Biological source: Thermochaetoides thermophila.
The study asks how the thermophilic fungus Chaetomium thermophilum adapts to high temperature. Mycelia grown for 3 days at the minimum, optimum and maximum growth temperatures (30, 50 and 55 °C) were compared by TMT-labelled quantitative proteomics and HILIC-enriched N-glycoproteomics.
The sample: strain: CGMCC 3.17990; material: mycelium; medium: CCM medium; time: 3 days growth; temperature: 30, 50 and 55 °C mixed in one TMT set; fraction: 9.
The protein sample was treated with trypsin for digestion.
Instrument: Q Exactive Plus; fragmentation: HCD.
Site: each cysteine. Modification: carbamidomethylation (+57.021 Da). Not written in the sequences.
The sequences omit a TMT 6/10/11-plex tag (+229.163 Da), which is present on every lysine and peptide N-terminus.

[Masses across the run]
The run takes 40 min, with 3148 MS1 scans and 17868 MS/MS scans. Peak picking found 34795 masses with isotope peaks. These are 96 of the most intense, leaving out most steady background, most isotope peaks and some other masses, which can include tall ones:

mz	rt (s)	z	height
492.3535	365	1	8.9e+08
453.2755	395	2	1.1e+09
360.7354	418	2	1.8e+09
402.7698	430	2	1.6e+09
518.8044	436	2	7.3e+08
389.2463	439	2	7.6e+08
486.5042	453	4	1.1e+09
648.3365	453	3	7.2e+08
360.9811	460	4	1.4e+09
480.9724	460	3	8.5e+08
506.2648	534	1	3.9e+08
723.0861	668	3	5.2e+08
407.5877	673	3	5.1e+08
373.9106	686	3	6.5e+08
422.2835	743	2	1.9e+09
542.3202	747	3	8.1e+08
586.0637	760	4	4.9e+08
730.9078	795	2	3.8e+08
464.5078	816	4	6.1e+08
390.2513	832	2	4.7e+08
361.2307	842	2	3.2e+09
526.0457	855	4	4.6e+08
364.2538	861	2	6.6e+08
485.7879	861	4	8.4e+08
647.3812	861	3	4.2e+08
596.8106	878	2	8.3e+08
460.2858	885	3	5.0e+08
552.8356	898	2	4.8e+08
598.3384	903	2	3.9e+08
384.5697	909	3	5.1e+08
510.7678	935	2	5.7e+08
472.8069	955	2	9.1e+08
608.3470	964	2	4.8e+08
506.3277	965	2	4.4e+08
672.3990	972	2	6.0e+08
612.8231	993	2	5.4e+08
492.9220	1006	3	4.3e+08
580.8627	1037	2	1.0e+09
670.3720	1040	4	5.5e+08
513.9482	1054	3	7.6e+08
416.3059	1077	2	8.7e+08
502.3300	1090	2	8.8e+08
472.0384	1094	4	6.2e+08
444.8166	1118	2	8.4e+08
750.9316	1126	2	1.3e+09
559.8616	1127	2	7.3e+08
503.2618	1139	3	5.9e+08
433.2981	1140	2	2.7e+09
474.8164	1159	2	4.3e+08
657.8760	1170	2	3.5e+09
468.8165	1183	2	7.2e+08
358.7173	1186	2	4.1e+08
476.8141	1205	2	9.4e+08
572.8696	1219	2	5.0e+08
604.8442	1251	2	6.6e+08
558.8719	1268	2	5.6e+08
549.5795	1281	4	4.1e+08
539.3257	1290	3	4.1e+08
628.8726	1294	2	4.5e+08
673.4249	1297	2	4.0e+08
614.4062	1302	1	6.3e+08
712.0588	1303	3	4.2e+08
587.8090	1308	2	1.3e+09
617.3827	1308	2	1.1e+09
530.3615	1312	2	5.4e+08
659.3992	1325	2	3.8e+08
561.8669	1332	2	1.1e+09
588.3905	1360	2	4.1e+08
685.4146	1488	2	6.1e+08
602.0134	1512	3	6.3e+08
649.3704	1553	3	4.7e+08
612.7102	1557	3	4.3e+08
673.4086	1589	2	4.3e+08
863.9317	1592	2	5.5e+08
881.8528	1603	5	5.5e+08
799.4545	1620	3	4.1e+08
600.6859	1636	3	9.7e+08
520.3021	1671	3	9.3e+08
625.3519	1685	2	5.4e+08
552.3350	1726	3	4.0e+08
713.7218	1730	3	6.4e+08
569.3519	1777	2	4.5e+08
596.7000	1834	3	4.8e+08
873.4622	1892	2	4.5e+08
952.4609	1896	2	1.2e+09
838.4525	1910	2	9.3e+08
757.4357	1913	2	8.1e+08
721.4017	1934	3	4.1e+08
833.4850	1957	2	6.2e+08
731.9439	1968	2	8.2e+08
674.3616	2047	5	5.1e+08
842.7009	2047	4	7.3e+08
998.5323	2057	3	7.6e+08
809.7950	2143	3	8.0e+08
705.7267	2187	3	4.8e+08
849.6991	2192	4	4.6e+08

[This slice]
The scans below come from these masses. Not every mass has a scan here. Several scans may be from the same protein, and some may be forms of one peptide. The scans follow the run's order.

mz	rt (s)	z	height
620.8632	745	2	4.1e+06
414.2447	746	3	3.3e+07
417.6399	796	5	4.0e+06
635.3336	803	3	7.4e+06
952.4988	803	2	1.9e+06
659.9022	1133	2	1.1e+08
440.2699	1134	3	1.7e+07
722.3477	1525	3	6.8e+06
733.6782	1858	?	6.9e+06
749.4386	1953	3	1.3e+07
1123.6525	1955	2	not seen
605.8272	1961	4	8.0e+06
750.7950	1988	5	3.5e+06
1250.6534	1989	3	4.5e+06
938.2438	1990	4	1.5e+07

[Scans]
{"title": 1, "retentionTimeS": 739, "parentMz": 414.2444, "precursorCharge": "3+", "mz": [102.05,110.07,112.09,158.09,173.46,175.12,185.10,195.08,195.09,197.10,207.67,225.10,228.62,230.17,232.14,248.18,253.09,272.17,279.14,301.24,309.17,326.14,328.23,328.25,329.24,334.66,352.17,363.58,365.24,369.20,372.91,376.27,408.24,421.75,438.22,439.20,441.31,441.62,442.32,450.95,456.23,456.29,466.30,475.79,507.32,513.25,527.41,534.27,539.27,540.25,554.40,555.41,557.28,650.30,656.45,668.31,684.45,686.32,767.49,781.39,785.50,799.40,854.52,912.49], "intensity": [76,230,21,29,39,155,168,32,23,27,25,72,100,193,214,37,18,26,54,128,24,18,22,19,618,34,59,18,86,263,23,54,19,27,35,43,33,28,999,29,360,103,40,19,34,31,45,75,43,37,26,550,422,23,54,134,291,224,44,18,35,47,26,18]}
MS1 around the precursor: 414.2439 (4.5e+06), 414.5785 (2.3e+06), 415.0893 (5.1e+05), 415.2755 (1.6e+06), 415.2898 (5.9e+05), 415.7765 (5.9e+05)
Assignment: VILETSHGR
Posterior probability: 0.99
Close rivals: none found
Protein: Dl-glycerol-3-phosphatase-like protein (CTHT_0059930, G0SEW4, Chaetomium thermophilum)
Fragment matches:
imm(E)	102.05
imm(H)	110.07
imm(R-NH3)	112.09
y1-NH3	158.09
y1	175.12
y3^2+	185.10
int. HG	195.09
int. SH-CO	197.10
int. SH	225.10
y4^2+	228.62
intact tag	230.17
y2	232.14
y5^2+	279.14
a1	301.24
int. TSH	326.14
b1	329.24
y6-H2O^2+	334.66
y3-NH3	352.17
y3	369.20
prec-H2O^3+	408.24
y4-H2O	438.22
y4-NH3	439.20
b2	442.32
y4	456.23
a3	527.41
y5-H2O	539.27
y5-NH3	540.25
b3	555.41
y5	557.28
a4	656.45
y6-H2O	668.31
b4	684.45
y6	686.32
b5-H2O	767.49
y7-H2O	781.39
b5	785.50
y7	799.40
b6-H2O	854.52
y8	912.49

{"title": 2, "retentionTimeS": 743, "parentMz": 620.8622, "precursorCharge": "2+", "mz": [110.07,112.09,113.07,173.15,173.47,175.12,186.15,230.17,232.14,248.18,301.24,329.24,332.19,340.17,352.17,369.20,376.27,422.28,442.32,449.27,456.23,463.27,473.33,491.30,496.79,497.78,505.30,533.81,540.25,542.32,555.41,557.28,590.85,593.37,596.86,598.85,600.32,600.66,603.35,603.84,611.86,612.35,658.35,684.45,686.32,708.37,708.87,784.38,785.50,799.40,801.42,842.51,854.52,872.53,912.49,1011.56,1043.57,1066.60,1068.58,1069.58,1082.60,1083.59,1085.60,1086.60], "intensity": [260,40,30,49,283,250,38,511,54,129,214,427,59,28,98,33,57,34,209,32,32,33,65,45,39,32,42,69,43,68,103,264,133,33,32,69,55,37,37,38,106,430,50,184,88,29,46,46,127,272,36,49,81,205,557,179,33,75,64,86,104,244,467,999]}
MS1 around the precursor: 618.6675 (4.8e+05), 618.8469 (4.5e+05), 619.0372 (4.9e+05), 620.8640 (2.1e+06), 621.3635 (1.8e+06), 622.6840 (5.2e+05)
The same neutral mass as scan 1, in a different charge state and at about the same time. Shared peaks include scan 1's y1, y2, y3, y4, y5, y6, y7 and y8.
Assignment: VILETSHGR
Posterior probability: 0.99
Close rivals: none found
Protein: Dl-glycerol-3-phosphatase-like protein (CTHT_0059930, G0SEW4, Chaetomium thermophilum)
Fragment matches:
imm(H)	110.07
imm(R-NH3)	112.09
y1	175.12
intact tag	230.17
y2	232.14
a1	301.24
b1	329.24
y3-NH3	352.17
y3	369.20
b2	442.32
y4	456.23
b7^2+	505.30
b8^2+	533.81
y5-NH3	540.25
b3	555.41
y5	557.28
prec-H2O^2+	611.86
prec-NH3^2+	612.35
b4	684.45
y6	686.32
b5	785.50
y7	799.40
b6-H2O	854.52
b6	872.53
y8	912.49

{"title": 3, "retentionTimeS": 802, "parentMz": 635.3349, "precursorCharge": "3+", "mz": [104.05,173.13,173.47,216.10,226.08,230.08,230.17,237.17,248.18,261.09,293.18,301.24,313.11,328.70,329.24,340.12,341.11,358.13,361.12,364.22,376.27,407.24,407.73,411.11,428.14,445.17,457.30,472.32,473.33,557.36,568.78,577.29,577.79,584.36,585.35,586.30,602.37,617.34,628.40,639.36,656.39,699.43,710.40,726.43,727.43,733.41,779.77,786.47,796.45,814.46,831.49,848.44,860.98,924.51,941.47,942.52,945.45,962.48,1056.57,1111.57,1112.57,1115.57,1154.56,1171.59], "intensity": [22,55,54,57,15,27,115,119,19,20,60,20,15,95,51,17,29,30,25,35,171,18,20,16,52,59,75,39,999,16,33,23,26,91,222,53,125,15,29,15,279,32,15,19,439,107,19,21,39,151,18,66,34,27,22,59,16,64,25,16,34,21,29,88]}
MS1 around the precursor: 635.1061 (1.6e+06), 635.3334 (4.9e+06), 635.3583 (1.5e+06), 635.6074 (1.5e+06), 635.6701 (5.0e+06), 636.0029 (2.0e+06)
Assignment: VQQAASQNDMEPK
Posterior probability: 0.99
Close rivals: none found
Protein: Probable methionine--tRNA ligase, mitochondrial (CTHT_0061510, G0SFC0, Chaetomium thermophilum)
Fragment matches:
imm(M)	104.05
int. SQ	216.10
int. ND	230.08
intact tag	230.17
y2^2+	237.17
int. ME	261.09
a1	301.24
b1	329.24
int. QND	358.13
int. NDM	361.12
y1	376.27
int. SQND	445.17
b2	457.30
y2	473.33
a3	557.36
y3-H2O	584.36
b3	585.35
y3	602.37
a4	628.40
b4-NH3	639.36
b4	656.39
a5	699.43
b5-NH3	710.40
b5	727.43
y4	733.41
a6	786.47
b6-H2O	796.45
b6	814.46
y5	848.44
b7-H2O	924.51
b7	942.52
y6-NH3	945.45
y6	962.48
b8	1056.57
b9-NH3	1154.56
b9	1171.59

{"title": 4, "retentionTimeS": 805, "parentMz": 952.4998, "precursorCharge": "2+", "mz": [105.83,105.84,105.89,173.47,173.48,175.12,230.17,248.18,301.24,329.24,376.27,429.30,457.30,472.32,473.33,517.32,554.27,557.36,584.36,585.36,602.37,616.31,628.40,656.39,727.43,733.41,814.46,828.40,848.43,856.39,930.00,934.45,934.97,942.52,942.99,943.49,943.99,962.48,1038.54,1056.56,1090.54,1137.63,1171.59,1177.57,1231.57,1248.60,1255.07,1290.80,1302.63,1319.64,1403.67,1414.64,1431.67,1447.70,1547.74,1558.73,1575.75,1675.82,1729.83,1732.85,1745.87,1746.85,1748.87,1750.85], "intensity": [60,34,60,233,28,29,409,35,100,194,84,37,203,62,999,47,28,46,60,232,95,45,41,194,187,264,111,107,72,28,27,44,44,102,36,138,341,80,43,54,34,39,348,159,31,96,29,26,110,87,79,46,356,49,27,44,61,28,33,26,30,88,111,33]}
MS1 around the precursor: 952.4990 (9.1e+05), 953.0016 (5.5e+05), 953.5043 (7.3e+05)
The same neutral mass as scan 3, in a different charge state and at about the same time. Shared peaks include that scan's b8, b9, y1, y2, y3, y4, y5 and y6.
Assignment: VQQAASQNDMEPK
Posterior probability: 0.99
Close rivals: none found
Protein: Probable methionine--tRNA ligase, mitochondrial (CTHT_0061510, G0SFC0, Chaetomium thermophilum)
Fragment matches:
intact tag	230.17
a1	301.24
b1	329.24
y1	376.27
a2	429.30
b2	457.30
y2	473.33
a3	557.36
y3-H2O	584.36
b3	585.36
y3	602.37
a4	628.40
b4	656.39
b5	727.43
y4	733.41
b6	814.46
y5	848.43
b7	942.52
prec-H2O^2+	943.49
prec-NH3^2+	943.99
y6	962.48
b8	1056.56
y7	1090.54
b9	1171.59
y8	1177.57
y9-NH3	1231.57
y9	1248.60
b10	1302.63
y10	1319.64
a11	1403.67
b11-NH3	1414.64
b11	1431.67
y11	1447.70
y12-NH3	1558.73
y12	1575.75

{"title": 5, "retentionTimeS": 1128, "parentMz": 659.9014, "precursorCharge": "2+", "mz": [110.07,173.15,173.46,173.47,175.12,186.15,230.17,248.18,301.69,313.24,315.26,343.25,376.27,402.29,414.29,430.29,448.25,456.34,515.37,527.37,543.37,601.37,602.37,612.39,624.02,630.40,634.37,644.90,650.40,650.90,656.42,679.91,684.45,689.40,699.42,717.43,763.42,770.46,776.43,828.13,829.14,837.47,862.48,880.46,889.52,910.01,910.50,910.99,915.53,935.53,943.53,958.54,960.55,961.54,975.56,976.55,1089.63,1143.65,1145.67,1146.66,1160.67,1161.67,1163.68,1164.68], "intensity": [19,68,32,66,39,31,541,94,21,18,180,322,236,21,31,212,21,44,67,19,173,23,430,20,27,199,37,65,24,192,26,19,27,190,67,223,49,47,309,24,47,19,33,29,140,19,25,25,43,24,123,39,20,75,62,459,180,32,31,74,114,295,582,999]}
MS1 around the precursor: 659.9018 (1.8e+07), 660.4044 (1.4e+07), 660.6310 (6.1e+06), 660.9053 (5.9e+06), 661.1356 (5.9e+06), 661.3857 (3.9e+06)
Assignment: LSLSSPEK
Posterior probability: 0.99
Close rivals: none found
Protein: Dl-glycerol-3-phosphatase-like protein (CTHT_0059930, G0SEW4, Chaetomium thermophilum)
Fragment matches:
intact tag	230.17
a1	315.26
b1	343.25
y1	376.27
a2	402.29
b2	430.29
a3	515.37
b3	543.37
y3	602.37
b4-H2O	612.39
b4	630.40
prec-H2O^2+	650.90
y4	689.40
b5-H2O	699.42
b5	717.43
y5	776.43
y6	889.52
a7	915.53
b7	943.53
y7-H2O	958.54
y7	976.55

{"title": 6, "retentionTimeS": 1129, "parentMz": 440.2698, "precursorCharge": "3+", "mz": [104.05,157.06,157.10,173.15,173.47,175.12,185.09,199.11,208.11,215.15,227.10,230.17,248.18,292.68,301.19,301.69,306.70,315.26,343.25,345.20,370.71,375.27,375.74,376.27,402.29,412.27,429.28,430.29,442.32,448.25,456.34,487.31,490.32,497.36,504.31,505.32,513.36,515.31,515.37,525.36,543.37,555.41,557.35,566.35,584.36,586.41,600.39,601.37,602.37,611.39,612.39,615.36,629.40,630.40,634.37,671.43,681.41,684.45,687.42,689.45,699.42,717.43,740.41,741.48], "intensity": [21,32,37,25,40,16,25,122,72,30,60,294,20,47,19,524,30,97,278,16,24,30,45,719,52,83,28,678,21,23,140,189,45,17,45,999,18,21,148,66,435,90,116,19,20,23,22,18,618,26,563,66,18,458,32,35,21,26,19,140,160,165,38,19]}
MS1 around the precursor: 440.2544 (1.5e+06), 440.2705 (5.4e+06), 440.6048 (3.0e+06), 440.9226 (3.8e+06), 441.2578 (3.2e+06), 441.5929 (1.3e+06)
Same neutral mass as scan 5, in a different charge state and at about the same time. Shared peaks include scan 5's b1, b2, b3, b4, b5, y1 and y3.
Assignment: LSLSSPEK
Posterior probability: 0.99
Close rivals: none found
Protein: Dl-glycerol-3-phosphatase-like protein (CTHT_0059930, G0SEW4, Chaetomium thermophilum)
Fragment matches:
int. SP-CO	157.10
int. SP	185.09
int. PE-CO	199.11
int. PE	227.10
intact tag	230.17
y3-H2O^2+	292.68
y3^2+	301.69
a1	315.26
b1	343.25
y4^2+	345.20
y1	376.27
a2	402.29
b2-H2O	412.27
b2	430.29
y2-H2O	487.31
y2	505.32
a3	515.37
b3-H2O	525.36
b3	543.37
y3-H2O	584.36
y3	602.37
b4-H2O	612.39
b4	630.40
b5-H2O	699.42
b5	717.43

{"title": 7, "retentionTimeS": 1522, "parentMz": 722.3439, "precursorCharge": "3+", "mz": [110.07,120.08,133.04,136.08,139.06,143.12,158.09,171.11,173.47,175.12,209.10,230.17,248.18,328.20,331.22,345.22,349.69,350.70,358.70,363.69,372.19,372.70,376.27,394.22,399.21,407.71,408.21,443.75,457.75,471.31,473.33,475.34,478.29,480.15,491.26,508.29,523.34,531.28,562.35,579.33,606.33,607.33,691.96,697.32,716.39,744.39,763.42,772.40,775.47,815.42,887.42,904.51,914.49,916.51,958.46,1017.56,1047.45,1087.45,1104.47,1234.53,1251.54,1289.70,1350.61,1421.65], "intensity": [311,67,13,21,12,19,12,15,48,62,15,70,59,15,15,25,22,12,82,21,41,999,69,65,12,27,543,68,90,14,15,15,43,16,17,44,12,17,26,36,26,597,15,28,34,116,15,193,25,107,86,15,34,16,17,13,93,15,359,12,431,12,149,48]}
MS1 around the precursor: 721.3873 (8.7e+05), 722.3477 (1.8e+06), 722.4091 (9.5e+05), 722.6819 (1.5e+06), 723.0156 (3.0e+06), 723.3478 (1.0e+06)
Assignment: TFEHAVFGCDYTYGLR
Posterior probability: 0.99
Close rivals: none found
Protein: Probable methionine--tRNA ligase, mitochondrial (CTHT_0061510, G0SFC0, Chaetomium thermophilum)
Fragment matches:
imm(H)	110.07
imm(F)	120.08
imm(C(cam))	133.04
imm(Y)	136.08
int. AV-CO	143.12
y1-NH3	158.09
int. AV	171.11
y1	175.12
int. HA	209.10
intact tag	230.17
y3-NH3	328.20
b1	331.22
y3	345.22
b4-H2O^2+	363.69
b4^2+	372.70
b5-H2O^2+	399.21
b5^2+	408.21
b6^2+	457.75
b2	478.29
int. FGCD	480.15
y4-NH3	491.26
y4	508.29
b7^2+	531.28
a3	579.33
b3	607.33
b10^2+	697.32
a4	716.39
b4	744.39
y6	772.40
b5	815.42
y7	887.42
b6	914.49
y8	1047.45
y9-NH3	1087.45
y9	1104.47
y10	1251.54
y11	1350.61
y12	1421.65

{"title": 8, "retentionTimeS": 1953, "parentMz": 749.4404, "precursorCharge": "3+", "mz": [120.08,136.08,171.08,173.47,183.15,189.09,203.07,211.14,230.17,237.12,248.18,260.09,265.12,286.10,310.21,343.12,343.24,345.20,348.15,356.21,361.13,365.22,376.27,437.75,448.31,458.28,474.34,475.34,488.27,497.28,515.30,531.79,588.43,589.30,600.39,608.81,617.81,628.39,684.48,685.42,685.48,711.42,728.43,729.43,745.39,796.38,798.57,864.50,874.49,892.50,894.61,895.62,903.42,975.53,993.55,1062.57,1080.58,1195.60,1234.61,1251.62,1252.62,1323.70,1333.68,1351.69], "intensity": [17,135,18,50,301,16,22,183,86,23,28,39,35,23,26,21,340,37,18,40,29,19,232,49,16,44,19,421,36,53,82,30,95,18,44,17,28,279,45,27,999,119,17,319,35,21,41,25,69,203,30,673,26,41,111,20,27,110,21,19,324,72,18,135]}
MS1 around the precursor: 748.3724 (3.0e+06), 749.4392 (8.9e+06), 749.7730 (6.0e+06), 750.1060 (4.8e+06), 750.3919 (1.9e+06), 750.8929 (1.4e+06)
Assignment: DIGITYTSDGVPIPIVK
Posterior probability: 0.99
Close rivals: none found
Protein: Uncharacterized protein (CTHT_0006440, G0RYE8, Chaetomium thermophilum)
Fragment matches:
imm(Y)	136.08
int. TS-H2O	171.08
int. PI-CO	183.15
int. TS	189.09
int. SD	203.07
int. PI	211.14
intact tag	230.17
int. TY-CO	237.12
int. SDG	260.09
int. TY	265.12
int. VPI	310.21
y4^2+	343.24
b1	345.20
int. TSDG	361.13
y1	376.27
y6^2+	448.31
b2	458.28
y2	475.34
b3	515.30
y3	588.43
a4	600.39
b4	628.39
y4	685.48
b5-H2O	711.42
b5	729.43
y5	798.57
a6	864.50
b6-H2O	874.49
b6	892.50
y6	895.62
b7-H2O	975.53
b7	993.55
b8-H2O	1062.57
b8	1080.58
b9	1195.60
b10-H2O	1234.61
b10	1252.62
a11	1323.70
b11-H2O	1333.68
b11	1351.69

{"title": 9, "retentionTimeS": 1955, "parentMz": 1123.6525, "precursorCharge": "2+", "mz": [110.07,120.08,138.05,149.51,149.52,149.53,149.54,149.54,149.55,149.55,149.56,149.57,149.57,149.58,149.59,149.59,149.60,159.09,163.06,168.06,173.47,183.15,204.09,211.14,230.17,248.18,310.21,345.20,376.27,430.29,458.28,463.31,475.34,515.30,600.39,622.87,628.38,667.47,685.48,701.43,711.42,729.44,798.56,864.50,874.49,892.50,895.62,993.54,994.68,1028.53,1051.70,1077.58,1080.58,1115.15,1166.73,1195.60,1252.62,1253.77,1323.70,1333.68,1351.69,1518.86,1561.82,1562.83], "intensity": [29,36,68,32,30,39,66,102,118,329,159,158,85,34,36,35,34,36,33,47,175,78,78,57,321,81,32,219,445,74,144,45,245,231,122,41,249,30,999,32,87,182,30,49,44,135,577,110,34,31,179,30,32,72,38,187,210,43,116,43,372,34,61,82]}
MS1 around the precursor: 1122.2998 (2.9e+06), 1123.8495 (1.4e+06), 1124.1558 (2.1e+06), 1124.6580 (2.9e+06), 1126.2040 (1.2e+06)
Same neutral mass as scan 8, at another charge and at about the same time. The peaks in common include that scan's b9, b10, b11, y1, y2, y4, y5 and y6.
Assignment: DIGITYTSDGVPIPIVK
Posterior probability: 0.99
Close rivals: none found
Protein: Uncharacterized protein (CTHT_0006440, G0RYE8, Chaetomium thermophilum)
Fragment matches:
int. PI-CO	183.15
int. PI	211.14
intact tag	230.17
int. VPI	310.21
b1	345.20
y1	376.27
a2	430.29
b2	458.28
y2	475.34
b3	515.30
a4	600.39
b4	628.38
y4-H2O	667.47
y4	685.48
a5	701.43
b5-H2O	711.42
b5	729.44
y5	798.56
a6	864.50
b6-H2O	874.49
b6	892.50
y6	895.62
b7	993.54
y7	994.68
y8	1051.70
b8	1080.58
prec-NH3^2+	1115.15
y9	1166.73
b9	1195.60
b10	1252.62
y10	1253.77
a11	1323.70
b11-H2O	1333.68
b11	1351.69
b13	1561.82
b13 isotope	1562.83

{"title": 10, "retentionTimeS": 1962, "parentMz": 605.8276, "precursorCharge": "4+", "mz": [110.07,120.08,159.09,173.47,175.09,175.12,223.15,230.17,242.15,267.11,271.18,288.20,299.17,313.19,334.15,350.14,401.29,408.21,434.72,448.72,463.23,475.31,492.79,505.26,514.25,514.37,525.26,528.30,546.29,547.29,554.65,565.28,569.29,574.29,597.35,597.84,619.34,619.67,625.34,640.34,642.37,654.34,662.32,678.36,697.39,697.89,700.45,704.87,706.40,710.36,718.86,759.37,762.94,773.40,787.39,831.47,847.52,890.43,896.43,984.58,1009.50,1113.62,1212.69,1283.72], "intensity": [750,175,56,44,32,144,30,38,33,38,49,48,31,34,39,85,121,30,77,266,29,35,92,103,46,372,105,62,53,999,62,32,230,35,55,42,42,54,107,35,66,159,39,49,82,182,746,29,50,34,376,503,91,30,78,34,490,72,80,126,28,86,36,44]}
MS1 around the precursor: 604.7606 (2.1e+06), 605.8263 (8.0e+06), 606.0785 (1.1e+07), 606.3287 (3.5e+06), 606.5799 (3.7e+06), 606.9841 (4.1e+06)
Assignment: TTDPDHIQAVEHFWLLLR
Posterior probability: 0.99
Close rivals: none found
Protein: Probable methionine--tRNA ligase, mitochondrial (CTHT_0061510, G0SFC0, Chaetomium thermophilum)
Fragment matches:
imm(H)	110.07
imm(F)	120.08
imm(W)	159.09
y1	175.12
intact tag	230.17
int. IQ	242.15
int. EH	267.11
y2-NH3	271.18
y2	288.20
int. QAV	299.17
int. IQA	313.19
int. FW	334.15
int. PDH	350.14
y3	401.29
b6^2+	448.72
int. PDHI	463.23
y7^2+	492.79
b7^2+	505.26
y4	514.37
b12^3+	525.26
b3	547.29
y13^3+	554.65
b8^2+	569.29
b13^3+	574.29
y9-H2O^2+	597.84
y15^3+	625.34
y10^2+	642.37
b10^2+	654.34
int. PDHIQA	662.32
y11-H2O^2+	697.39
y11-NH3^2+	697.89
y5	700.45
y11^2+	706.40
b11-NH3^2+	710.36
b11^2+	718.86
b5	759.37
y12^2+	762.94
b12^2+	787.39
y13^2+	831.47
y6	847.52
b6	896.43
y7	984.58
b7	1009.50
y8	1113.62
y9	1212.69
y10	1283.72

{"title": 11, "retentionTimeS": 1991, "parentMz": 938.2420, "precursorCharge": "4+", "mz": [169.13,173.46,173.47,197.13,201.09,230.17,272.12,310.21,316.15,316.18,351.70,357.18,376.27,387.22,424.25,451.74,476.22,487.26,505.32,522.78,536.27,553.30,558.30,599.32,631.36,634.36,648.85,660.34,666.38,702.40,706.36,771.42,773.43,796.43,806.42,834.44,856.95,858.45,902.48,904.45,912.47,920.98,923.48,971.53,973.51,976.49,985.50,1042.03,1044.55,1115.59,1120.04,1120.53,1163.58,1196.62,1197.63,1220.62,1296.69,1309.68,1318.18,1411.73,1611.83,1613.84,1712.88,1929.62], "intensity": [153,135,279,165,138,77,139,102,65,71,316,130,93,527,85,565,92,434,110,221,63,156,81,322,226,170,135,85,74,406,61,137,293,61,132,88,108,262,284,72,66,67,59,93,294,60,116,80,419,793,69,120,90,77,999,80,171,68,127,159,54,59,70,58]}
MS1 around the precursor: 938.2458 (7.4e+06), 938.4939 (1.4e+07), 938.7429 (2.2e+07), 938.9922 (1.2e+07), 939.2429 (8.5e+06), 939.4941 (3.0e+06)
Assignment: VSSQAAEAAAPVLNELEQTSLDVPELSHEEK
Posterior probability: 0.99
Close rivals: none found
Protein: Mitochondrial ribosomal protein l7-like protein (CTHT_0062090, G0SE17, Chaetomium thermophilum)
Fragment matches:
int. PV-CO	169.13
int. PV	197.13
int. AE	201.09
intact tag	230.17
int. AAE	272.12
int. PVL	310.21
int. SLD	316.15
int. LNE	357.18
y1	376.27
int. PVLN	424.25
y2	505.32
int. PVLNE	553.30
y8^2+	599.32
b4	631.36
y3	634.36
y9^2+	648.85
int. PVLNEL	666.38
b5	702.40
y10^2+	706.36
y4	771.42
b6	773.43
y12^2+	806.42
y13^2+	856.95
y5	858.45
b7	902.48
y14-NH3^2+	912.47
y14^2+	920.98
y6	971.53
b8	973.51
y15-H2O^2+	976.49
y15^2+	985.50
y16^2+	1042.03
b9	1044.55
b10	1115.59
y18^2+	1163.58
y8	1197.63
y9	1296.69
y21^2+	1318.18
y10	1411.73
y12	1611.83
y13	1712.88

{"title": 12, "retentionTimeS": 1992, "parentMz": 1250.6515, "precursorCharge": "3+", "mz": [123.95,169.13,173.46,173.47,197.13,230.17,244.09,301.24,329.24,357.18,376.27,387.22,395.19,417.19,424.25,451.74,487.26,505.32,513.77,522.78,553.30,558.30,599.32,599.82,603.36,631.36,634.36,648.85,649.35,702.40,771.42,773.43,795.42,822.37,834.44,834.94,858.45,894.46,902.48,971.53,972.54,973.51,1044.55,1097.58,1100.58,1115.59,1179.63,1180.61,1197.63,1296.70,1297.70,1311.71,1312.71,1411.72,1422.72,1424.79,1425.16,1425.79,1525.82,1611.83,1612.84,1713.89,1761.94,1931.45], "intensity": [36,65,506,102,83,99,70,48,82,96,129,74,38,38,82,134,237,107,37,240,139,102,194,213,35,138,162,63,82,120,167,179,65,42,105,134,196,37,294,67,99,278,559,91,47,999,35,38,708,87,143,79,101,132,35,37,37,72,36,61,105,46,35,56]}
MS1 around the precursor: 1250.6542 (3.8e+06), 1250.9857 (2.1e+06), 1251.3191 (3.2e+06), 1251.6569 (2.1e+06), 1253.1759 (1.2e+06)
Same neutral mass as scan 11, in a different charge state and at about the same time. The peaks in common include that scan's y5, y6, y8, y8^2+, y9, y9^2+, y10 and y12.
Assignment: VSSQAAEAAAPVLNELEQTSLDVPELSHEEK
Posterior probability: 0.99
Close rivals: none found
Protein: Mitochondrial ribosomal protein l7-like protein (CTHT_0062090, G0SE17, Chaetomium thermophilum)
Fragment matches:
int. PV-CO	169.13
int. PV	197.13
intact tag	230.17
int. NE	244.09
a1	301.24
b1	329.24
int. LNE	357.18
y1	376.27
int. PVLN	424.25
y2	505.32
int. PVLNE	553.30
y8^2+	599.32
y8^2+ isotope	599.82
a4	603.36
b4	631.36
y3	634.36
y9^2+	648.85
y9^2+ isotope	649.35
b5	702.40
y4	771.42
b6	773.43
y5	858.45
b7	902.48
y6	971.53
b8	973.51
b9	1044.55
b10-H2O	1097.58
y7	1100.58
b10	1115.59
y8-H2O	1179.63
y8	1197.63
y9	1296.70
b12	1311.71
b12 isotope	1312.71
y10	1411.72
b13	1424.79
y12	1611.83
y12 isotope	1612.84

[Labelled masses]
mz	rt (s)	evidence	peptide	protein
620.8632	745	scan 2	VILETSHGR	Dl-glycerol-3-phosphatase-like protein (G0SEW4)
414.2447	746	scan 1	VILETSHGR	Dl-glycerol-3-phosphatase-like protein (G0SEW4)
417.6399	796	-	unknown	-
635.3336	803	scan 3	VQQAASQNDMEPK	Probable methionine--tRNA ligase, mitochondrial (G0SFC0)
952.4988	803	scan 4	VQQAASQNDMEPK	Probable methionine--tRNA ligase, mitochondrial (G0SFC0)
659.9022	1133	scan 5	LSLSSPEK	Dl-glycerol-3-phosphatase-like protein (G0SEW4)
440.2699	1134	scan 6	LSLSSPEK	Dl-glycerol-3-phosphatase-like protein (G0SEW4)
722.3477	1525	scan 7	TFEHAVFGCDYTYGLR	Probable methionine--tRNA ligase, mitochondrial (G0SFC0)
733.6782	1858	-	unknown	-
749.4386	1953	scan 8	DIGITYTSDGVPIPIVK	Uncharacterized protein (G0RYE8)
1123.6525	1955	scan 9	DIGITYTSDGVPIPIVK	Uncharacterized protein (G0RYE8)
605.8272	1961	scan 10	TTDPDHIQAVEHFWLLLR	Probable methionine--tRNA ligase, mitochondrial (G0SFC0)
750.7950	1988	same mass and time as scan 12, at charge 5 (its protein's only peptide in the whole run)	VSSQAAEAAAPVLNELEQTSLDVPELSHEEK	Mitochondrial ribosomal protein l7-like protein (G0SE17) (rests on one peptide)
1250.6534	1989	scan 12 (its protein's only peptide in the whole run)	VSSQAAEAAAPVLNELEQTSLDVPELSHEEK	Mitochondrial ribosomal protein l7-like protein (G0SE17) (rests on one peptide)
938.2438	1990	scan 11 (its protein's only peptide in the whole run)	VSSQAAEAAAPVLNELEQTSLDVPELSHEEK	Mitochondrial ribosomal protein l7-like protein (G0SE17) (rests on one peptide)

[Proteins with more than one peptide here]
- Scans 1, 2, 5 and 6: 2 peptides of Dl-glycerol-3-phosphatase-like protein (CTHT_0059930, G0SEW4, Chaetomium thermophilum). These scans cover residues 52-60 and 163-170 of its 253 residues.
- Scans 3, 4, 7 and 10: 3 peptides of Probable methionine--tRNA ligase, mitochondrial (CTHT_0061510, G0SFC0, Chaetomium thermophilum). These scans cover residues 46-58, 85-102 and 497-512 of its 556 residues.